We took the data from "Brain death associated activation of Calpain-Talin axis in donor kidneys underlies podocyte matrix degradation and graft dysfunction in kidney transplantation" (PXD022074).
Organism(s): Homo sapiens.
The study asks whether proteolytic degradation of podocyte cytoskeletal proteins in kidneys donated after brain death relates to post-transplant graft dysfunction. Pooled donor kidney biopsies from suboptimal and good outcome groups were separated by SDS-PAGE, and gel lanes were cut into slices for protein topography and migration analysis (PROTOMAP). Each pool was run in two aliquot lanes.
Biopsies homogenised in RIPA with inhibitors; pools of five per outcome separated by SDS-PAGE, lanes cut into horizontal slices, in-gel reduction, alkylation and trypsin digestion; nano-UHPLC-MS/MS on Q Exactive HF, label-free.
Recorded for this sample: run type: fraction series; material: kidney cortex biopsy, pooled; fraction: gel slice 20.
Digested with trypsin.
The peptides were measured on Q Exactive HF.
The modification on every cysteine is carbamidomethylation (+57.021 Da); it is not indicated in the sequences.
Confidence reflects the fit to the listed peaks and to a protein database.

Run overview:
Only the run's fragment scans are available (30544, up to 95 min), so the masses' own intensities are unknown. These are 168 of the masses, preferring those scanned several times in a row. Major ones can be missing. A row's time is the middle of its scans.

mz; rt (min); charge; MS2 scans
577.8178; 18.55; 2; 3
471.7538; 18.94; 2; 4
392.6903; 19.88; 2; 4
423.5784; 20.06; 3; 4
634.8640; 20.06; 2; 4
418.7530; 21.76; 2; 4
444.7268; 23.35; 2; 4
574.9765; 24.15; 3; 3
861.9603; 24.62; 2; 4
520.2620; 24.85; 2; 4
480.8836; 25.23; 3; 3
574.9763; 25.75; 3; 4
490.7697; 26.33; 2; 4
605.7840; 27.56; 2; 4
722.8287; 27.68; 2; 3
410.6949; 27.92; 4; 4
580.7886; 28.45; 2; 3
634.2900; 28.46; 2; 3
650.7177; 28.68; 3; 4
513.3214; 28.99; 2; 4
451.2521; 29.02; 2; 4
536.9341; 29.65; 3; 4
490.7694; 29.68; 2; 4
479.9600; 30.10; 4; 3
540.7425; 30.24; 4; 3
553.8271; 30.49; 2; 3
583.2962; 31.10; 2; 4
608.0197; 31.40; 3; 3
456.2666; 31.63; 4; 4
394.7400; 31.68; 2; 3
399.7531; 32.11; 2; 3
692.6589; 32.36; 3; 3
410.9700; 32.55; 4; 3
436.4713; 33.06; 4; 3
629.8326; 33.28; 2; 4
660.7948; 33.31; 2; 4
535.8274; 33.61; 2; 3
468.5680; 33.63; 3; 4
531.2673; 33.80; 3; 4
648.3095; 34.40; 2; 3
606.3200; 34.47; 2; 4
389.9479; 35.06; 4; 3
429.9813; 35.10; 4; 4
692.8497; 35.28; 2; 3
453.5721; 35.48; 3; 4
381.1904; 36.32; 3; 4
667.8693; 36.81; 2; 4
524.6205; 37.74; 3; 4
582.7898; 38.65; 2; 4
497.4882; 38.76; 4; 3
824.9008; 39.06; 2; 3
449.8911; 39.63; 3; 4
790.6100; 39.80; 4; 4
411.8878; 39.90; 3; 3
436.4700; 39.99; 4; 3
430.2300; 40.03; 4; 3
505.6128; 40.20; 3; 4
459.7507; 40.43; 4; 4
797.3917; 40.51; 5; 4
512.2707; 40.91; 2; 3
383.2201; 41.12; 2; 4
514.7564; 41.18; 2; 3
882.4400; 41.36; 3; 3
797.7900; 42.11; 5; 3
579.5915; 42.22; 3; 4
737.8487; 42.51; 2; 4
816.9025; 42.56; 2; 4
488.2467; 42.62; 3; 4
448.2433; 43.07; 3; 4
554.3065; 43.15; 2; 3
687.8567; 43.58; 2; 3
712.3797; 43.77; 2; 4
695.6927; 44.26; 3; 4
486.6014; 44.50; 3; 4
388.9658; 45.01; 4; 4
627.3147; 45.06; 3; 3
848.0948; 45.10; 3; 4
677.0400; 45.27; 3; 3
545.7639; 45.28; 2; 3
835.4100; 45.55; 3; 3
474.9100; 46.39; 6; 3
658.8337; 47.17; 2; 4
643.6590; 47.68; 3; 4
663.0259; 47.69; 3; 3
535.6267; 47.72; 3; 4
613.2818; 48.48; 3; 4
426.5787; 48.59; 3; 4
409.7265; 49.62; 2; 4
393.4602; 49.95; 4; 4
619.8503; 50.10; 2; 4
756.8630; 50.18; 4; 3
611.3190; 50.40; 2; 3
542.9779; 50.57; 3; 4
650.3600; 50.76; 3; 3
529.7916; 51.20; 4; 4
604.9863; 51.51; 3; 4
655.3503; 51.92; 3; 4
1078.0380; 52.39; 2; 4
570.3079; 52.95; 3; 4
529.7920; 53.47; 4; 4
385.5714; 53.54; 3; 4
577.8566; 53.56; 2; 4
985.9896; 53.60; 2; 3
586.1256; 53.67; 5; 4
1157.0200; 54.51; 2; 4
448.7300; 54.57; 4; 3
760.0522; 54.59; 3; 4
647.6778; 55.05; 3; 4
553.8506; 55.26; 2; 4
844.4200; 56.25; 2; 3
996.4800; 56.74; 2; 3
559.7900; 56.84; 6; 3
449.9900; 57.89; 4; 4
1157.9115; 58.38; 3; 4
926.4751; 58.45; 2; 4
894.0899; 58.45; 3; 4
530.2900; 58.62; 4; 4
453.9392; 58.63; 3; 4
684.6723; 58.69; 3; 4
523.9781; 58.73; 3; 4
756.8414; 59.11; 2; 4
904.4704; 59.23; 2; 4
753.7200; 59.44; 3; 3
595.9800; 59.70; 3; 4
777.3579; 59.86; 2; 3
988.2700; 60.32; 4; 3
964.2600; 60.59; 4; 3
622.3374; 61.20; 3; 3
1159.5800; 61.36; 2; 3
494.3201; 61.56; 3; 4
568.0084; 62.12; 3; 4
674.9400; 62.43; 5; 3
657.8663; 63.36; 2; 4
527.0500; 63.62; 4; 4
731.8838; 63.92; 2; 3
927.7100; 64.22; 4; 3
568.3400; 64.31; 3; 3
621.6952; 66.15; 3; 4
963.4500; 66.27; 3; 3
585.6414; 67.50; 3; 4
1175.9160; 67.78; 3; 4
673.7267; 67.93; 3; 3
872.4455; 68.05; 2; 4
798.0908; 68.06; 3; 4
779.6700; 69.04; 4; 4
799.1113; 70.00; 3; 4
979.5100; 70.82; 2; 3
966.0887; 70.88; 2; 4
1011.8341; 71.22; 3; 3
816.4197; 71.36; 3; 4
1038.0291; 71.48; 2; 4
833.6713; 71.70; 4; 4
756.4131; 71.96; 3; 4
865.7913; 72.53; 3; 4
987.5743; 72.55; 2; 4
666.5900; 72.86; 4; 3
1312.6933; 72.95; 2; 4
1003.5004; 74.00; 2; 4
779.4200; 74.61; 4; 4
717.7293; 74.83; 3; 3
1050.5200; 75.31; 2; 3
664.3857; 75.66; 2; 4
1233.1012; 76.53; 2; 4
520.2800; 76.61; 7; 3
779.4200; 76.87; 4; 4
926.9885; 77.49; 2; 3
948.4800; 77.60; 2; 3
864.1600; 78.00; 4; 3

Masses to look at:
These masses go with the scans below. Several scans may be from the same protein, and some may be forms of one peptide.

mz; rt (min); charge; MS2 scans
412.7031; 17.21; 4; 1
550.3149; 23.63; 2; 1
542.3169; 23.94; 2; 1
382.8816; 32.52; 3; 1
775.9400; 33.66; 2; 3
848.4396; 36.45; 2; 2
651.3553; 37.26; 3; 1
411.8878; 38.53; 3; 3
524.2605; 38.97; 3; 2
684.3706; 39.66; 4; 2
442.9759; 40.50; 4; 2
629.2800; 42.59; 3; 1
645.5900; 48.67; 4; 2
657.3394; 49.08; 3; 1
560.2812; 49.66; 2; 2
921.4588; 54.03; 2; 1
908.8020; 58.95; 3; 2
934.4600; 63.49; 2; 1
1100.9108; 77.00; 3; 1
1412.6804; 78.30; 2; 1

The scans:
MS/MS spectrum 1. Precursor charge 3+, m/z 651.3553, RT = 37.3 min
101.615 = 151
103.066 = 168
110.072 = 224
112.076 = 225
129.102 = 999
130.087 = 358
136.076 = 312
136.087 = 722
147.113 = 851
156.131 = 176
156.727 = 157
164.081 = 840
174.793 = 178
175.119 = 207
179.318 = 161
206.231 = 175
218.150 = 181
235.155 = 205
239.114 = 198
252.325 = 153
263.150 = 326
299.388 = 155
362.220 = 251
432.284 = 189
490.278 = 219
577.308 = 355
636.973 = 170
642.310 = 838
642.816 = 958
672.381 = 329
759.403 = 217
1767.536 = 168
Assignment: [Delta:H(2)C(2)]-HVVQSISTQQEKETIAK
Estimated confidence: 90%
Lower-ranked matches: none found
Assignments:
129.102: y1-H2O
147.113: y1
164.081: b1
136.087: a1
130.087: y1-NH3
577.308: b5
672.381: b6-H2O
263.150: b2
362.220: b3
110.072: Imm-H
490.278: b4
235.155: a2
432.284: y4
218.150: y2

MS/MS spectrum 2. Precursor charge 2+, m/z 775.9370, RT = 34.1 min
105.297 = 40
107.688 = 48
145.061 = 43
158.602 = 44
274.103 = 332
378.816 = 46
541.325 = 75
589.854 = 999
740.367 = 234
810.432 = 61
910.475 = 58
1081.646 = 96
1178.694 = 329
Assignment: SGEVPPQKLQALQR
Estimated confidence: 90%
Lower-ranked matches: none found
Assignments:
589.854: y10^2
274.103: b3
1178.694: y10
1081.646: y9
541.325: y9^2
145.061: b2

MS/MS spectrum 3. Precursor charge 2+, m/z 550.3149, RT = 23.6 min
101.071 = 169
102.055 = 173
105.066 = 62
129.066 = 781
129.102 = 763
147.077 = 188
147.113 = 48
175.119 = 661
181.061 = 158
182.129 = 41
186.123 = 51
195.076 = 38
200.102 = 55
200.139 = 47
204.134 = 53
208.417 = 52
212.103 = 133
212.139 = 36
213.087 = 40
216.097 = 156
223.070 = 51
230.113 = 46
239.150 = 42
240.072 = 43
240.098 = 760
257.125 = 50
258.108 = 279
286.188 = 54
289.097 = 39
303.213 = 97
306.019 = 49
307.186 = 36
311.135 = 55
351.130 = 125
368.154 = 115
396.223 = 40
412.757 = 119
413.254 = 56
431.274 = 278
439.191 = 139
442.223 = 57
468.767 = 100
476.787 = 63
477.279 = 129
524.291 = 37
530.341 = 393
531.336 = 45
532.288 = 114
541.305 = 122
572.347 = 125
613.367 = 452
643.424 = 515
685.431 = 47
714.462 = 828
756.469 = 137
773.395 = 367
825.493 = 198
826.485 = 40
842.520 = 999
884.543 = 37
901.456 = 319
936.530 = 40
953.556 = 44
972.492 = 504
Assignment: [Acetyl]-SQQALVQKR
Estimated confidence: 85%
Lower-ranked matches: anything else, 15%
Assignments:
842.520: y7
714.462: y6
240.098: b2-H2O
175.119: y1
643.424: y5
530.341: y4
258.108: b2
431.274: y3
825.493: y7-NH3
102.055: a1
101.071: Imm-Q
439.191: b4-H2O
477.279: y8-NH3^2
541.305: precursor-H2O^2
368.154: b3-H2O
303.213: y2
413.254: y7-NH3^2
200.102: internal QA
286.188: y2-NH3
257.125: internal QQ
230.113: a2
953.556: y8-NH3

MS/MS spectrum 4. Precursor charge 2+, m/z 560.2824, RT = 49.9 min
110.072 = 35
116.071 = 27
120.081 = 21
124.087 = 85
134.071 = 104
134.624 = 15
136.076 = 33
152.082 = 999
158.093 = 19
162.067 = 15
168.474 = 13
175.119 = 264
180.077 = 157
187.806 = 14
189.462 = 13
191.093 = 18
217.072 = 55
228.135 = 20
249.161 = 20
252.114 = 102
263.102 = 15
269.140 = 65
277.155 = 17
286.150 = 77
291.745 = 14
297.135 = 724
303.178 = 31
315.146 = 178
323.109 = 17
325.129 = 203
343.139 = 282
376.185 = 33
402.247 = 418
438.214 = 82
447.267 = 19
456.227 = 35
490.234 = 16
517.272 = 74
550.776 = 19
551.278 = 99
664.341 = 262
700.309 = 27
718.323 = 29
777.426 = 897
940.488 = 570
Assignment: [Acetyl]-HYLFDVQR
Estimated confidence: 90%
Lower-ranked matches: none found
Assignments:
152.082: a1
777.426: y6
940.488: y7
402.247: y3
343.139: b2
175.119: y1
664.341: y5
325.129: b2-H2O
315.146: a2
180.077: b1
551.278: precursor-H2O^2
438.214: b3-H2O
286.150: y2-NH3
517.272: y4
110.072: Imm-H
456.227: b3
136.076: Imm-Y
376.185: internal LFD
303.178: y2
718.323: b5
700.309: b5-H2O
120.081: Imm-F
249.161: internal YL-CO
228.135: internal VQ
158.093: y1-NH3
277.155: internal YL
490.234: internal FDVQ
263.102: internal FD

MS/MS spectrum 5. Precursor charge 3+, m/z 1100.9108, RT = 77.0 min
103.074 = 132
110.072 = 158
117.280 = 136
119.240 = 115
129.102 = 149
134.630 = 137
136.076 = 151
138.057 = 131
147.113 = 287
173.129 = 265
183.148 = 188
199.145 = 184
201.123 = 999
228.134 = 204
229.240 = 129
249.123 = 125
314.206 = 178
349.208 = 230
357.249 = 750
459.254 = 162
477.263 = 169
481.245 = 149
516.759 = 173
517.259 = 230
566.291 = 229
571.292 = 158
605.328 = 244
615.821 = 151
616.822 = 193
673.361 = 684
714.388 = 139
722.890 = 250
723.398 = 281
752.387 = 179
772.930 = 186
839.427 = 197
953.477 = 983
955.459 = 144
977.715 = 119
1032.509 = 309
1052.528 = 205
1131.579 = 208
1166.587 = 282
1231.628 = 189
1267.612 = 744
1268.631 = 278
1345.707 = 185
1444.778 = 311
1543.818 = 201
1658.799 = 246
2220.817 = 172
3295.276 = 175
Assignment: SLIPSYIRDSAAAVVVYDITNVNSFQQTTK
Estimated confidence: 99%
Lower-ranked matches: none found
Assignments:
201.123: b2
953.477: y8
1267.612: y11
673.361: b13^2
1444.778: b14
147.113: y1
1166.587: y10
723.398: b14^2 13C
173.129: a2
722.890: b14^2
1658.799: y14
605.328: y5
349.208: y3
1052.528: y9
1543.818: b15
839.427: y7
1231.628: b23^2
1345.707: b13
199.145: internal VV
752.387: y6
314.206: b3
477.263: y4
459.254: y4-H2O
136.076: Imm-Y
129.102: y1-H2O
714.388: b14-NH3^2

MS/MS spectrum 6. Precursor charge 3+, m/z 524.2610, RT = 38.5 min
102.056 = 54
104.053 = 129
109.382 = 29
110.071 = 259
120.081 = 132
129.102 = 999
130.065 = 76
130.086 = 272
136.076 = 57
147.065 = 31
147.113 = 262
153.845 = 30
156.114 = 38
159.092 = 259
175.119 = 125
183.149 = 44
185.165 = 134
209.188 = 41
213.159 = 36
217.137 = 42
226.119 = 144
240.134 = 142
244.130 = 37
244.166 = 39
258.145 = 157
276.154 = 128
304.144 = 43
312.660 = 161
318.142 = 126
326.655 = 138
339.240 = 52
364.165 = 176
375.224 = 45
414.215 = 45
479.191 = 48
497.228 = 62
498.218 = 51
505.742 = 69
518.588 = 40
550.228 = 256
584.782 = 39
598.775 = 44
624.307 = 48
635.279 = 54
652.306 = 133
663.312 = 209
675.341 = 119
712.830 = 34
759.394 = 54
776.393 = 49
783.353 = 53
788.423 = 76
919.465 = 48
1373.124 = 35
Assignment: KEQEHMINWVEK
Estimated confidence: 99%
Lower-ranked matches: none found
Assignments:
129.102: y1-H2O
130.086: y1-NH3
147.113: y1
110.071: Imm-H
159.092: Imm-W
258.145: b2
240.134: b2-H2O
326.655: b5^2
652.306: b5
104.053: Imm-M
276.154: y2
318.142: b5-NH3^2
675.341: y5
788.423: y6
505.742: b8^2
497.228: b4-H2O
635.279: b5-NH3
102.056: Imm-E
783.353: b6
498.218: b4-NH3
919.465: y7
624.307: a5
414.215: internal INW
375.224: y3
598.775: b9^2
518.588: precursor-NH3^3
584.782: y9-NH3^2
712.830: b11^2
Likely interfering peptide: DKPLKDVIIADCGK/3 at m/z 524.62, with b2 244.130, y3 364.165, y4 479.191, y5 550.228, y6 663.312, y7 776.393

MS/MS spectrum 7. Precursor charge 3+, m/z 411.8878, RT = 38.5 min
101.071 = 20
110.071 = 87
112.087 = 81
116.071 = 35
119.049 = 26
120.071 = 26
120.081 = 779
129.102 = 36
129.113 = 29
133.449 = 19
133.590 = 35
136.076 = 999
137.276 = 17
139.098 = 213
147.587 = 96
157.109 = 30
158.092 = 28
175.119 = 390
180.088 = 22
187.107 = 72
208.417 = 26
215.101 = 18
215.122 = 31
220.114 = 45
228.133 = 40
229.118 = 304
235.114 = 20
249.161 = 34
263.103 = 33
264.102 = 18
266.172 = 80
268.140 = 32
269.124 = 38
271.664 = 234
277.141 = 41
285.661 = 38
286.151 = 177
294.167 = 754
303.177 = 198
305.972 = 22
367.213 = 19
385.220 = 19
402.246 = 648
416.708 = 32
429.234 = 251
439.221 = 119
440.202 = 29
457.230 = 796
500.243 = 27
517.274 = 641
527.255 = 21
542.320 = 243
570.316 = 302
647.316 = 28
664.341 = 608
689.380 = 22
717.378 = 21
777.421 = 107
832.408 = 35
Relative to scan 4, the neutral mass is about 114.09 Da heavier. Recurring here: scan 4's y1, y2, y3, y4, y5 and y6. Shifted by that mass: that scan's b1 to 294.167 (b2 here), b2 to 457.230 (b3 here), b3 to 570.316 (b4 here), b5 to 832.408 (b6 here).
Assignment: RHYLFDVQR
Estimated confidence: 99%
Lower-ranked matches: none found
Assignments:
136.076: Imm-Y
457.230: b3
120.081: Imm-F
294.167: b2
402.246: y3
517.274: y4
664.341: y5
175.119: y1
229.118: b3^2
570.316: b4
429.234: a3
542.320: a4
303.177: y2
286.151: y2-NH3
439.221: b3-H2O
777.421: y6
147.587: b2^2
110.071: Imm-H
112.087: Imm-R-NH3
266.172: a2
187.107: internal DV-CO
220.114: b3-H2O^2
277.141: b2-NH3
228.133: internal VQ
285.661: b4^2
832.408: b6
263.103: internal FD
416.708: b6^2
157.109: y1-H2O
129.113: a1
440.202: b3-NH3
158.092: y1-NH3
647.316: y5-NH3
500.243: y4-NH3
717.378: b5
101.071: Imm-Q
385.220: y3-NH3
215.101: internal DV

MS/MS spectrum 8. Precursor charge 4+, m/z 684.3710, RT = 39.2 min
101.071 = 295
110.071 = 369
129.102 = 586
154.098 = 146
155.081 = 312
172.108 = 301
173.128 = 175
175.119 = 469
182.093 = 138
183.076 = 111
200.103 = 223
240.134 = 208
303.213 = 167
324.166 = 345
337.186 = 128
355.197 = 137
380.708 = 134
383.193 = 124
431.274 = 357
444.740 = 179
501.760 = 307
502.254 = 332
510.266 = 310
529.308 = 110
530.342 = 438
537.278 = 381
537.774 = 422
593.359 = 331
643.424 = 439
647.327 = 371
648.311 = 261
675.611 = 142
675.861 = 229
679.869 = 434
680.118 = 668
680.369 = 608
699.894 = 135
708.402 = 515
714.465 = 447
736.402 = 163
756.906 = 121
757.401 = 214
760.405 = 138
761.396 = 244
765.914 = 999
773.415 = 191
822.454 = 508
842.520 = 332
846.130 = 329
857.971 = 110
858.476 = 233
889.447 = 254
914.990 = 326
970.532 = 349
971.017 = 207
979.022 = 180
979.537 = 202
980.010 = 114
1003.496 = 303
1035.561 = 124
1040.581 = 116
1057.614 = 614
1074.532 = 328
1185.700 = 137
Relative to scan 3, this peptide measures about 1634.84 Da heavier. Shared peaks include that scan's y1, y2, y3, y4, y5, y6 and y7.
Assignment: QASIQHIQNAIDTEKSQQALVQKR
Estimated confidence: 99%
Lower-ranked matches: none found
Assignments:
765.914: y13^2
680.118: precursor-NH3^4
1057.614: y9
680.369: precursor-NH3^4 13C
708.402: y12^2
822.454: y14^2
175.119: y1
714.465: y6
643.424: y5
530.342: y4
679.869: precursor-H2O^4
537.774: b10-NH3^2
537.278: b10-H2O^2
647.327: b6-H2O
110.071: Imm-H
431.274: y3
324.166: b6-H2O^2
842.520: y7
502.254: b9-NH3^2
593.359: y10^2
1074.532: b10-NH3
914.990: y16^2
510.266: b5-H2O
501.760: b9-H2O^2
1003.496: b9-NH3
172.108: a2
101.071: a1
648.311: b6-NH3
889.447: b8-NH3
761.396: b7-NH3
200.103: b2
757.401: y13-NH3^2
979.022: y17^2
444.740: b8-H2O^2
303.213: y2
736.402: y19^3
182.093: b2-H2O
760.405: b7-H2O
1185.700: y10
699.894: y12-NH3^2
380.708: b7-H2O^2
383.193: b4-NH3
1035.561: y18^2
756.906: y13-H2O^2
1040.581: y9-NH3
183.076: b2-NH3
529.308: y9^2
857.971: y15^2

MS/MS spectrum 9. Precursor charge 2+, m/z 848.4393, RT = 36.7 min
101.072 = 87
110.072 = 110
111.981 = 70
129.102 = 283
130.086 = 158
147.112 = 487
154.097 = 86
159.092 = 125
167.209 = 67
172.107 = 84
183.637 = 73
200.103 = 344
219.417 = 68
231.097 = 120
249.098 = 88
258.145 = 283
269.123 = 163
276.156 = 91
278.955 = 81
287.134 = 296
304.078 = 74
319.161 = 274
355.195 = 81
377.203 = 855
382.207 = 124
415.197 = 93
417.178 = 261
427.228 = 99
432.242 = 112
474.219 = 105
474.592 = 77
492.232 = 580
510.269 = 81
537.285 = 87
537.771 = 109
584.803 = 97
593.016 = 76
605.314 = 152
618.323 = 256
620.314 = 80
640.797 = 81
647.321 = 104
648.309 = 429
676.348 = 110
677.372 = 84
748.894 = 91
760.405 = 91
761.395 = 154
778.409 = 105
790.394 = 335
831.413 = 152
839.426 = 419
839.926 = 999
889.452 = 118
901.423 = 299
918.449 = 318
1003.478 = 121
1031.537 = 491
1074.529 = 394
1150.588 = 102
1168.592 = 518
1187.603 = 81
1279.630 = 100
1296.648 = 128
Assignment: QASIQHIQNAIDTEK
Estimated confidence: 99%
Lower-ranked matches: none found
Assignments:
839.926: precursor-NH3^2
377.203: y3
492.232: y4
1168.592: y10
1031.537: y9
147.112: y1
648.309: b6-NH3
839.426: precursor-H2O^2
1074.529: b10-NH3
200.103: b2
790.394: y7
918.449: y8
901.423: y8-NH3
287.134: b3
258.145: y2-H2O
129.102: y1-H2O
269.123: b3-H2O
130.086: y1-NH3
761.395: b7-NH3
605.314: y5
1296.648: y11
382.207: b4-H2O
1003.478: b9-NH3
231.097: internal TE
889.452: b8-NH3
110.072: Imm-H
676.348: y6
537.771: b10-NH3^2
778.409: b7
474.219: y4-H2O
647.321: b6-H2O
1150.588: y10-H2O
1279.630: y11-NH3
427.228: internal IQNA
584.803: y10^2
276.156: y2
748.894: y13^2
760.405: b7-H2O
101.072: a1
537.285: b10-H2O^2
172.107: a2
1187.603: b11-NH3
510.269: b5-H2O

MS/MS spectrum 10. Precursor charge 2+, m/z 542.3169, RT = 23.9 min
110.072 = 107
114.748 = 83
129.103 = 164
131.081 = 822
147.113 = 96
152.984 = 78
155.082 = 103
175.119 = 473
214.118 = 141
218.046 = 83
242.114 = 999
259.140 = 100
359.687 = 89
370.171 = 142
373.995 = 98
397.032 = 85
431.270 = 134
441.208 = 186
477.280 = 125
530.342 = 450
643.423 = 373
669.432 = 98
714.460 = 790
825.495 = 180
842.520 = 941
Against scan 3, this peptide measures about 16.00 Da lighter. Recurring here: scan 3's y1, y3, y4, y5, y6 and y7. Moved by the same mass: that scan's b2 to 242.114.
Assignment: [Delta:H(2)C(2)]-SQQALVQKR
Estimated confidence: 85%
Lower-ranked matches: anything else, 15%
Assignments:
242.114: b2
842.520: y7
714.460: y6
175.119: y1
530.342: y4
643.423: y5
441.208: b4
825.495: y7-NH3
370.171: b3
214.118: a2
431.270: y3
477.280: y8-NH3^2

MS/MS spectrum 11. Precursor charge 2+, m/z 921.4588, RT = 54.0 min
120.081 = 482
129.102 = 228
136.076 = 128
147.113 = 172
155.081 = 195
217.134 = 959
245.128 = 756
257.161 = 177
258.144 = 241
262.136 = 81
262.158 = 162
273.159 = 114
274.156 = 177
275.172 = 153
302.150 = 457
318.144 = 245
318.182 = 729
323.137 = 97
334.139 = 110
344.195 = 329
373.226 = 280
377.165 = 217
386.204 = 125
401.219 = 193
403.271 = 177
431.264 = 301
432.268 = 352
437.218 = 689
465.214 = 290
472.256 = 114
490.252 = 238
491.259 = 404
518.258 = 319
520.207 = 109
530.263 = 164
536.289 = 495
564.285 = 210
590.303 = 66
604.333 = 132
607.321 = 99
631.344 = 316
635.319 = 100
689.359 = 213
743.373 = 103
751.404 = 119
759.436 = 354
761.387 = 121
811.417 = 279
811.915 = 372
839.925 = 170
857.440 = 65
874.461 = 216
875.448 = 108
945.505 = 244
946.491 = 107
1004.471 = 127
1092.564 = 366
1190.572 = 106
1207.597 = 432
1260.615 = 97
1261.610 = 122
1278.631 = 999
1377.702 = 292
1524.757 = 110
Assignment: YGPFVADFADKLNEQK
Estimated confidence: 99%
Lower-ranked matches: none found
Assignments:
1278.631: y11
217.134: internal PF-CO
245.128: internal PF
318.182: internal FVA
437.218: a4
536.289: a5
120.081: Imm-F
302.150: internal GPF
1207.597: y10
811.915: y14^2 13C
1092.564: y9
759.436: y6
344.195: internal PFV
518.258: y4
631.344: y5
1377.702: y12
465.214: b4
811.417: y14^2
318.144: b3
945.505: y8
258.144: y2-NH3
129.102: y1-H2O
874.461: y7
689.359: y12^2
564.285: b5
155.081: internal GP
401.219: internal GPFV
257.161: y2-H2O
147.113: y1
839.925: y15^2
530.263: internal PFVAD
275.172: y2
136.076: Imm-Y
386.204: y3-H2O
1261.610: y11-NH3
1524.757: y13
334.139: internal ADF
1190.572: y10-NH3
635.319: b6
607.321: a6
1260.615: y11-H2O
857.440: y7-NH3

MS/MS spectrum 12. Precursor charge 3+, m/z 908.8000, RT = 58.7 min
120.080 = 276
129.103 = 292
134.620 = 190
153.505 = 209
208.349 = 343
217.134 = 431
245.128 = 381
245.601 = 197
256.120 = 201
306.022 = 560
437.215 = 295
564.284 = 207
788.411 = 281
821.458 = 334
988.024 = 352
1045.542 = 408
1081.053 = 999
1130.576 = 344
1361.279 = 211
Assignment: YGPFVADFADKLNEQKLAQLEEAK
Estimated confidence: 90%
Lower-ranked matches: none found
Assignments:
1081.053: y19^2
217.134: internal PF-CO
1045.542: y18^2
245.128: internal PF
988.024: y17^2
1130.576: y20^2
821.458: y14^2
129.103: y1-H2O
788.411: y7
120.080: Imm-F
564.284: b5

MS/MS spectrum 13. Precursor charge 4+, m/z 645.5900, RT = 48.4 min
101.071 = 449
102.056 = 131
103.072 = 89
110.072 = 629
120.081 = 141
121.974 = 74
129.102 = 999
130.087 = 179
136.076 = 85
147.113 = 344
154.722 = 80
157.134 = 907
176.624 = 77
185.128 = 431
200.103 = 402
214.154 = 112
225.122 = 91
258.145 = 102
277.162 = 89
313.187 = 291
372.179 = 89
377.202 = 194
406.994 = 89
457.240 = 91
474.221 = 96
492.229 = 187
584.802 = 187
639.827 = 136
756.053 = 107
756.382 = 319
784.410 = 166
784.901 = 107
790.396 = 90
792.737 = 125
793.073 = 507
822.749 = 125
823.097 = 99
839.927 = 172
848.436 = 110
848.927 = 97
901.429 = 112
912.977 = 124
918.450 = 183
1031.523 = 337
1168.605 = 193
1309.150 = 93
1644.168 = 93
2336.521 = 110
Compared with scan 9, this peptide measures about 883.47 Da heavier. Recurring here: that scan's y1, y3, y4, y7, y8, y10 and y10^2.
Assignment: LAQLEEAKQ[Deamidated]ASIQHIQNAIDTEK
Estimated confidence: 50%
Lower-ranked matches: LAQLEEAKQASIQHIQNAIDTEK isolated at M+1, 25%; LAQLEEAKQASIQ[Deamidated]HIQNAIDTEK, 20%
Assignments for the leading candidate:
129.102: y1-H2O
157.134: a2
110.072: Imm-H
101.071: Imm-Q
185.128: b2
200.103: internal AQ
147.113: y1
756.382: y20^3
313.187: b3
377.202: y3
1168.605: y10
492.229: y4
584.802: y10^2
918.450: y8
130.087: y1-NH3
839.927: y15-H2O^2
784.410: y14^2
639.827: y11-H2O^2
102.056: Imm-E
822.749: y22^3
912.977: y16^2
901.429: y8-NH3
258.145: y2-H2O
848.927: y15^2
474.221: y4-H2O
790.396: y7
372.179: internal LEE

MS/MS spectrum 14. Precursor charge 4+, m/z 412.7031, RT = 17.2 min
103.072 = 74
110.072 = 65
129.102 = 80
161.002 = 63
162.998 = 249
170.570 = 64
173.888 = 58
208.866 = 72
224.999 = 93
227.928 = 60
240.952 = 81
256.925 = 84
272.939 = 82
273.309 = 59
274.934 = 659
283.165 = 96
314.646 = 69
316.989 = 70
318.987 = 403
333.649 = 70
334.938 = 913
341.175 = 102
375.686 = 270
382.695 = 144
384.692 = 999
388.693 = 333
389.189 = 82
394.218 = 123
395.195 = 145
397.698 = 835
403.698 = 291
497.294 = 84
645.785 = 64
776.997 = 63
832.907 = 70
Assignment: no reliable match

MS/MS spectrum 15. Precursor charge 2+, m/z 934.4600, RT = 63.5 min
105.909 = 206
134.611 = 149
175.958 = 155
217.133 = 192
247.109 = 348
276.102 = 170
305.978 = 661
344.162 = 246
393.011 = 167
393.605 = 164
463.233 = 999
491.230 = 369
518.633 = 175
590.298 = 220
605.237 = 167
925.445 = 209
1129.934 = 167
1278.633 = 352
Assignment: [Delta:H(2)C(2)]-YGPFVADFADKLNEQK
Estimated confidence: 40%
Lower-ranked matches: anything else, 60%
Assignments:
463.233: a4
491.230: b4
1278.633: y11
247.109: b2
344.162: b3
590.298: b5

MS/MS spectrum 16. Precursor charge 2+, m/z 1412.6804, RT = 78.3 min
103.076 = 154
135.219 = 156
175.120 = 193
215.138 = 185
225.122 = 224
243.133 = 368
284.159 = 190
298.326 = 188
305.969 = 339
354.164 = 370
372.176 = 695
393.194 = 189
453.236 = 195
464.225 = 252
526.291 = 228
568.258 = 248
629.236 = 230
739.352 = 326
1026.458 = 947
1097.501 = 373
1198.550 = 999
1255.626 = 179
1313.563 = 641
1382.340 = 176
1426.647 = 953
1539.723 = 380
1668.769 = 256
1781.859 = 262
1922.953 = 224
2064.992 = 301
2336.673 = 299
Assignment: EIEVDSSPSVLEILDTAGTEQFASMR
Estimated confidence: 99%
Lower-ranked matches: none found
Assignments:
1198.550: y11
1426.647: y13
1026.458: y9
372.176: b3
1313.563: y12
1539.723: y14
1097.501: y10
354.164: b3-H2O
243.133: b2
739.352: y6
2064.992: y19
1781.859: y16
1668.769: y15
464.225: y4
568.258: b5-H2O
225.122: b2-H2O
453.236: b4-H2O
175.120: y1
284.159: internal PSV
393.194: y3
215.138: a2

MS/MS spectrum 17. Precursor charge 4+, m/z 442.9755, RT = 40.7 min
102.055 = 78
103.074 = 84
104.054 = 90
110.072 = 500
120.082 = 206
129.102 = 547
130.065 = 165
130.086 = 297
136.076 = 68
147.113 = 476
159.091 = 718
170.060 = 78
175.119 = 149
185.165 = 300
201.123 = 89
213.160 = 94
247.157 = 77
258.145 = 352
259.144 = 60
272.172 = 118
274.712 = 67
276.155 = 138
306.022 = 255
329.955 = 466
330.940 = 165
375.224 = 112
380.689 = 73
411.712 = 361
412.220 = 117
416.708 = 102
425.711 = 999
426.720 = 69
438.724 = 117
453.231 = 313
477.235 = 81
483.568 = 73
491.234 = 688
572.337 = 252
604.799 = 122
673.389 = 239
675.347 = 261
Against scan 6, the neutral mass is about 198.11 Da heavier. Shared peaks include that scan's y1, y2, y3 and y5. Shifted by that mass, divided by the ion's charge: that scan's b5^2 to 425.711 (b6^2 here), b8^2 to 604.799 (b9^2 here).
Assignment: [Acetyl]-RKEQEHMINWVEK
Estimated confidence: 50%
Lower-ranked matches: anything else, 50%
Assignments:
425.711: b6^2
159.091: Imm-W
491.234: b7^2
129.102: y1-H2O
110.072: Imm-H
147.113: y1
258.145: y2-H2O
130.086: y1-NH3
675.347: y5
276.155: y2
604.799: b9^2
438.724: precursor-NH3^4
375.224: y3
416.708: b6-H2O^2
104.054: Imm-M
102.055: Imm-E

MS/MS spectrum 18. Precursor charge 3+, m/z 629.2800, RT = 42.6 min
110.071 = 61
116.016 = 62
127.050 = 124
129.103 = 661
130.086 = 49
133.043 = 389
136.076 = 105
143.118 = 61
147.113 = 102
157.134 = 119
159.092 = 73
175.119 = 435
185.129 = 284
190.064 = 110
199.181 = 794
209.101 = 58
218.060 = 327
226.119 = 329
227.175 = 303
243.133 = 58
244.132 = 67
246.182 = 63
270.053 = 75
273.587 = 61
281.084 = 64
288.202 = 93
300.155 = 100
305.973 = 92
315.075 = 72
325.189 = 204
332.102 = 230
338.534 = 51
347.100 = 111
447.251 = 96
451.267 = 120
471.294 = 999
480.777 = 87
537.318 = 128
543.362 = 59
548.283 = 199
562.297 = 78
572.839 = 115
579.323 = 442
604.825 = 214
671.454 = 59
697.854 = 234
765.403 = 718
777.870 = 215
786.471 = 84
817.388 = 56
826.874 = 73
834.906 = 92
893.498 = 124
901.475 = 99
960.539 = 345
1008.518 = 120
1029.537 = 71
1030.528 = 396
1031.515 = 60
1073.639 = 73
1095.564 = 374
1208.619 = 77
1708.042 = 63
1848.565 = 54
Assignment: CGNCGEISDKWQYIR
Estimated confidence: 99%
Lower-ranked matches: none found
Assignments:
765.403: y5
579.323: y4
175.119: y1
133.043: a1
1095.564: y8
218.060: b2
697.854: y11^2
332.102: b3
777.870: y12^2
604.825: y9^2
548.283: y8^2
893.498: y6
451.267: y3
1008.518: y7
347.100: internal CGE
190.064: a2
136.076: Imm-Y
300.155: internal GEI
447.251: y6^2
288.202: y2
834.906: y13^2
562.297: y4-NH3
159.092: Imm-W
315.075: b3-NH3
243.133: internal EI

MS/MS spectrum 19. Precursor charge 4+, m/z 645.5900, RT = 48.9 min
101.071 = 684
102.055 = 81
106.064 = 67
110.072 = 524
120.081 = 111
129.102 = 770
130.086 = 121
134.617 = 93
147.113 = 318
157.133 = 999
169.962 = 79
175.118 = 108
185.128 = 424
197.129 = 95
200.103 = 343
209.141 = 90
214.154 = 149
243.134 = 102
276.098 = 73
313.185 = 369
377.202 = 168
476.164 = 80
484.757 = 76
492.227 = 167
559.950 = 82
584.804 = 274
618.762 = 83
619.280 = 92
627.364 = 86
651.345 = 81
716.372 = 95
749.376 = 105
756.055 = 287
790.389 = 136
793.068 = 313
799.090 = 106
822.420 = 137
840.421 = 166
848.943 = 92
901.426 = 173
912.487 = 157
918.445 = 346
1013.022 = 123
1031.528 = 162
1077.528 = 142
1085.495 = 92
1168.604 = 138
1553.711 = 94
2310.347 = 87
Against scan 9, the neutral mass is about 883.47 Da heavier. Recurring here: scan 9's y1, y3, y4, y7, y8, y9, y10 and y10^2.
Assignment: LAQLEEAKQASIQ[Deamidated]HIQNAIDTEK
Estimated confidence: 70%
Lower-ranked matches: LAQLEEAKQ[Deamidated]ASIQHIQNAIDTEK, 10%; LAQLEEAKQASIQHIQNAIDTEK isolated at M+1, 10%
Assignments for the leading candidate:
157.133: a2
129.102: y1-H2O
101.071: Imm-Q
110.072: Imm-H
185.128: b2
313.185: b3
918.445: y8
200.103: internal AQ
147.113: y1
584.804: y10^2
901.426: y8-NH3
377.202: y3
492.227: y4
840.421: y15-NH3^2
1031.528: y9
1077.528: y19^2
1168.604: y10
790.389: y7
1013.022: y18^2
130.086: y1-NH3
799.090: y21^3
749.376: y13^2
243.134: internal LE
848.943: y15^2
102.055: Imm-E

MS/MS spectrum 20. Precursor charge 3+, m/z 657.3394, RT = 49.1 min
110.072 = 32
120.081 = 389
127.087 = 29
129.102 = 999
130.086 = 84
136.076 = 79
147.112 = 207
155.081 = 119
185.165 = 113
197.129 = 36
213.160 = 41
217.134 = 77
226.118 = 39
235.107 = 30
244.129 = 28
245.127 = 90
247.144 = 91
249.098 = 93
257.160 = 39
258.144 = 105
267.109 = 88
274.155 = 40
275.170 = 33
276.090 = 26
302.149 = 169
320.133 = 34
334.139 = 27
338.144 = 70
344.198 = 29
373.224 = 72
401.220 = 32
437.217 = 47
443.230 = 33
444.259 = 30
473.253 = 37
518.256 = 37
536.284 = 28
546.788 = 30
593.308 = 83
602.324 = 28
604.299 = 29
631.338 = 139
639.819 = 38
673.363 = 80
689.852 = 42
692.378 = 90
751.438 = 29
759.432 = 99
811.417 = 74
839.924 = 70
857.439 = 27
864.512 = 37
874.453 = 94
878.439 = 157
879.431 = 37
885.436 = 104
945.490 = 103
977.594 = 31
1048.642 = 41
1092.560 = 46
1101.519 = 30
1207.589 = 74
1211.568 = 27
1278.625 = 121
Against scan 11, the neutral mass is about 128.09 Da heavier. Recurring here: scan 11's y6, y7, y8, y9, y10, y11, y14^2 and y15^2. Moved by the same mass: that scan's b4 to 593.308 (b5 here), b5 to 692.378 (b6 here).
Assignment: KYGPFVADFADKLNEQK
Estimated confidence: 99%
Lower-ranked matches: none found
Assignments:
129.102: y1-H2O
120.081: Imm-F
147.112: y1
302.149: internal GPF
878.439: b8
631.338: y5
1278.625: y11
155.081: internal GP
258.144: y2-NH3
945.490: y8
759.432: y6
874.453: y7
247.144: internal FV
245.127: internal PF
692.378: b6
130.086: y1-NH3
593.308: b5
136.076: Imm-Y
217.134: internal PF-CO
1207.589: y10
811.417: y14^2
839.924: y15^2
1092.560: y9
274.155: b2-H2O
257.160: y2-H2O
639.819: y11^2
473.253: y8^2
518.256: y4
275.170: y2
401.220: internal GPFV
546.788: y9^2
127.087: internal GP-CO
604.299: y10^2
344.198: internal PFV
244.129: internal DK
334.139: internal ADF
857.439: y7-NH3
1211.568: b11
Likely interfering peptide: EHALLAYTLGVK/2 at m/z 657.87, with b2 267.109, b3 338.144, y7 751.438, y8 864.512, y9 977.594, y10 1048.642

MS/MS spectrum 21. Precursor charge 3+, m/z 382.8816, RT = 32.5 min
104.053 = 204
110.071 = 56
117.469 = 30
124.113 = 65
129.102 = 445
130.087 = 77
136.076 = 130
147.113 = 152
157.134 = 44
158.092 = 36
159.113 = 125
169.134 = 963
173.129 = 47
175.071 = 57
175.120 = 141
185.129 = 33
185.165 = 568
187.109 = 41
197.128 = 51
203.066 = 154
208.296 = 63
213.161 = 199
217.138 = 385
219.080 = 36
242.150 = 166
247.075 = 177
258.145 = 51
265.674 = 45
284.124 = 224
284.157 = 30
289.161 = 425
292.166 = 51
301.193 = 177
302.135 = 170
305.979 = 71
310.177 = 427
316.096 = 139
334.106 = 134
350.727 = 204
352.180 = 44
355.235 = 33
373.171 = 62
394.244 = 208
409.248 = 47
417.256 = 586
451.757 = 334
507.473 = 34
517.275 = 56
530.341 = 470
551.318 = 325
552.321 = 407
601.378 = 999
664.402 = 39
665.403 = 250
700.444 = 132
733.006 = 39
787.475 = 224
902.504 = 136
Assignment: LMDSVALKGGR
Estimated confidence: 99%
Lower-ranked matches: none found
Assignments:
601.378: y6
417.256: y4
530.341: y5
289.161: y3
217.138: a2
451.757: y9^2
284.124: internal DSV-H2O
787.475: y8
394.244: y8^2
350.727: y7^2
104.053: Imm-M
247.075: internal MD
301.193: y6^2
302.135: internal DSV
203.066: internal DS
175.120: y1
316.096: internal MDS-H2O
902.504: y9
334.106: internal MDS
700.444: y7
159.113: internal SV-CO
373.171: internal DSVA
175.071: internal DS-CO
517.275: y10^2
258.145: internal SVA
265.674: y5^2
157.134: internal AL-CO
187.109: internal SV
219.080: internal MD-CO
158.092: y1-NH3
185.129: internal AL

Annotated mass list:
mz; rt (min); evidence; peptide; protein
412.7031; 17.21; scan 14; not assigned; -
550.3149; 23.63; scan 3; [Acetyl]-SQQALVQKR; ATP5PB
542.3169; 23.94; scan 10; [Delta:H(2)C(2)]-SQQALVQKR; ATP5PB
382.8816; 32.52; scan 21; LMDSVALKGGR; CZIB
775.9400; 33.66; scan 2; SGEVPPQKLQALQR; LIN7C
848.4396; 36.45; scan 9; QASIQHIQNAIDTEK; ATP5PB
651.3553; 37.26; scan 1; [Delta:H(2)C(2)]-HVVQSISTQQEKETIAK; ATP5PB
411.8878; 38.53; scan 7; RHYLFDVQR; ATP5PB
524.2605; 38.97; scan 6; KEQEHMINWVEK; ATP5PB
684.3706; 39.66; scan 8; QASIQHIQNAIDTEKSQQALVQKR; ATP5PB
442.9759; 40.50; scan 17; [Acetyl]-RKEQEHMINWVEK (uncertain); ATP5PB, if the peptide is right
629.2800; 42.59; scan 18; CGNCGEISDKWQYIR; CZIB
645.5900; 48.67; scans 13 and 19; LAQLEEAKQASIQ[Deamidated]HIQNAIDTEK (modification uncertain); ATP5PB
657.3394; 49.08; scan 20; KYGPFVADFADKLNEQK; ATP5PB
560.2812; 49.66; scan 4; [Acetyl]-HYLFDVQR; ATP5PB
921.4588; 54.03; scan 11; YGPFVADFADKLNEQK; ATP5PB
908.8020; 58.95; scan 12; YGPFVADFADKLNEQKLAQLEEAK; ATP5PB
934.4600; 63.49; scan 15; [Delta:H(2)C(2)]-YGPFVADFADKLNEQK (only a guess); ATP5PB, if the peptide is right
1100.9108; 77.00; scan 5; SLIPSYIRDSAAAVVVYDITNVNSFQQTTK; a variant or close relative of RAB6A
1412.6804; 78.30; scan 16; EIEVDSSPSVLEILDTAGTEQFASMR; RAP2A (or a close relative)

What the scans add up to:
- Scans 1, 3, 4, 6, 7, 8, 9, 10, 11, 12, 13, 19 and 20: 11 peptides of ATP synthase peripheral stalk subunit b, mitochondrial (ATP5PB, P24539). These scans cover residues 115-171 and 210-238 of its 256 residues. Scans 15 and 17 may belong here too.
- Scans 18 and 21: 2 peptides of CXXC motif containing zinc binding protein (CZIB, Q9NWV4). These scans cover residues 33-58 of its 160 residues.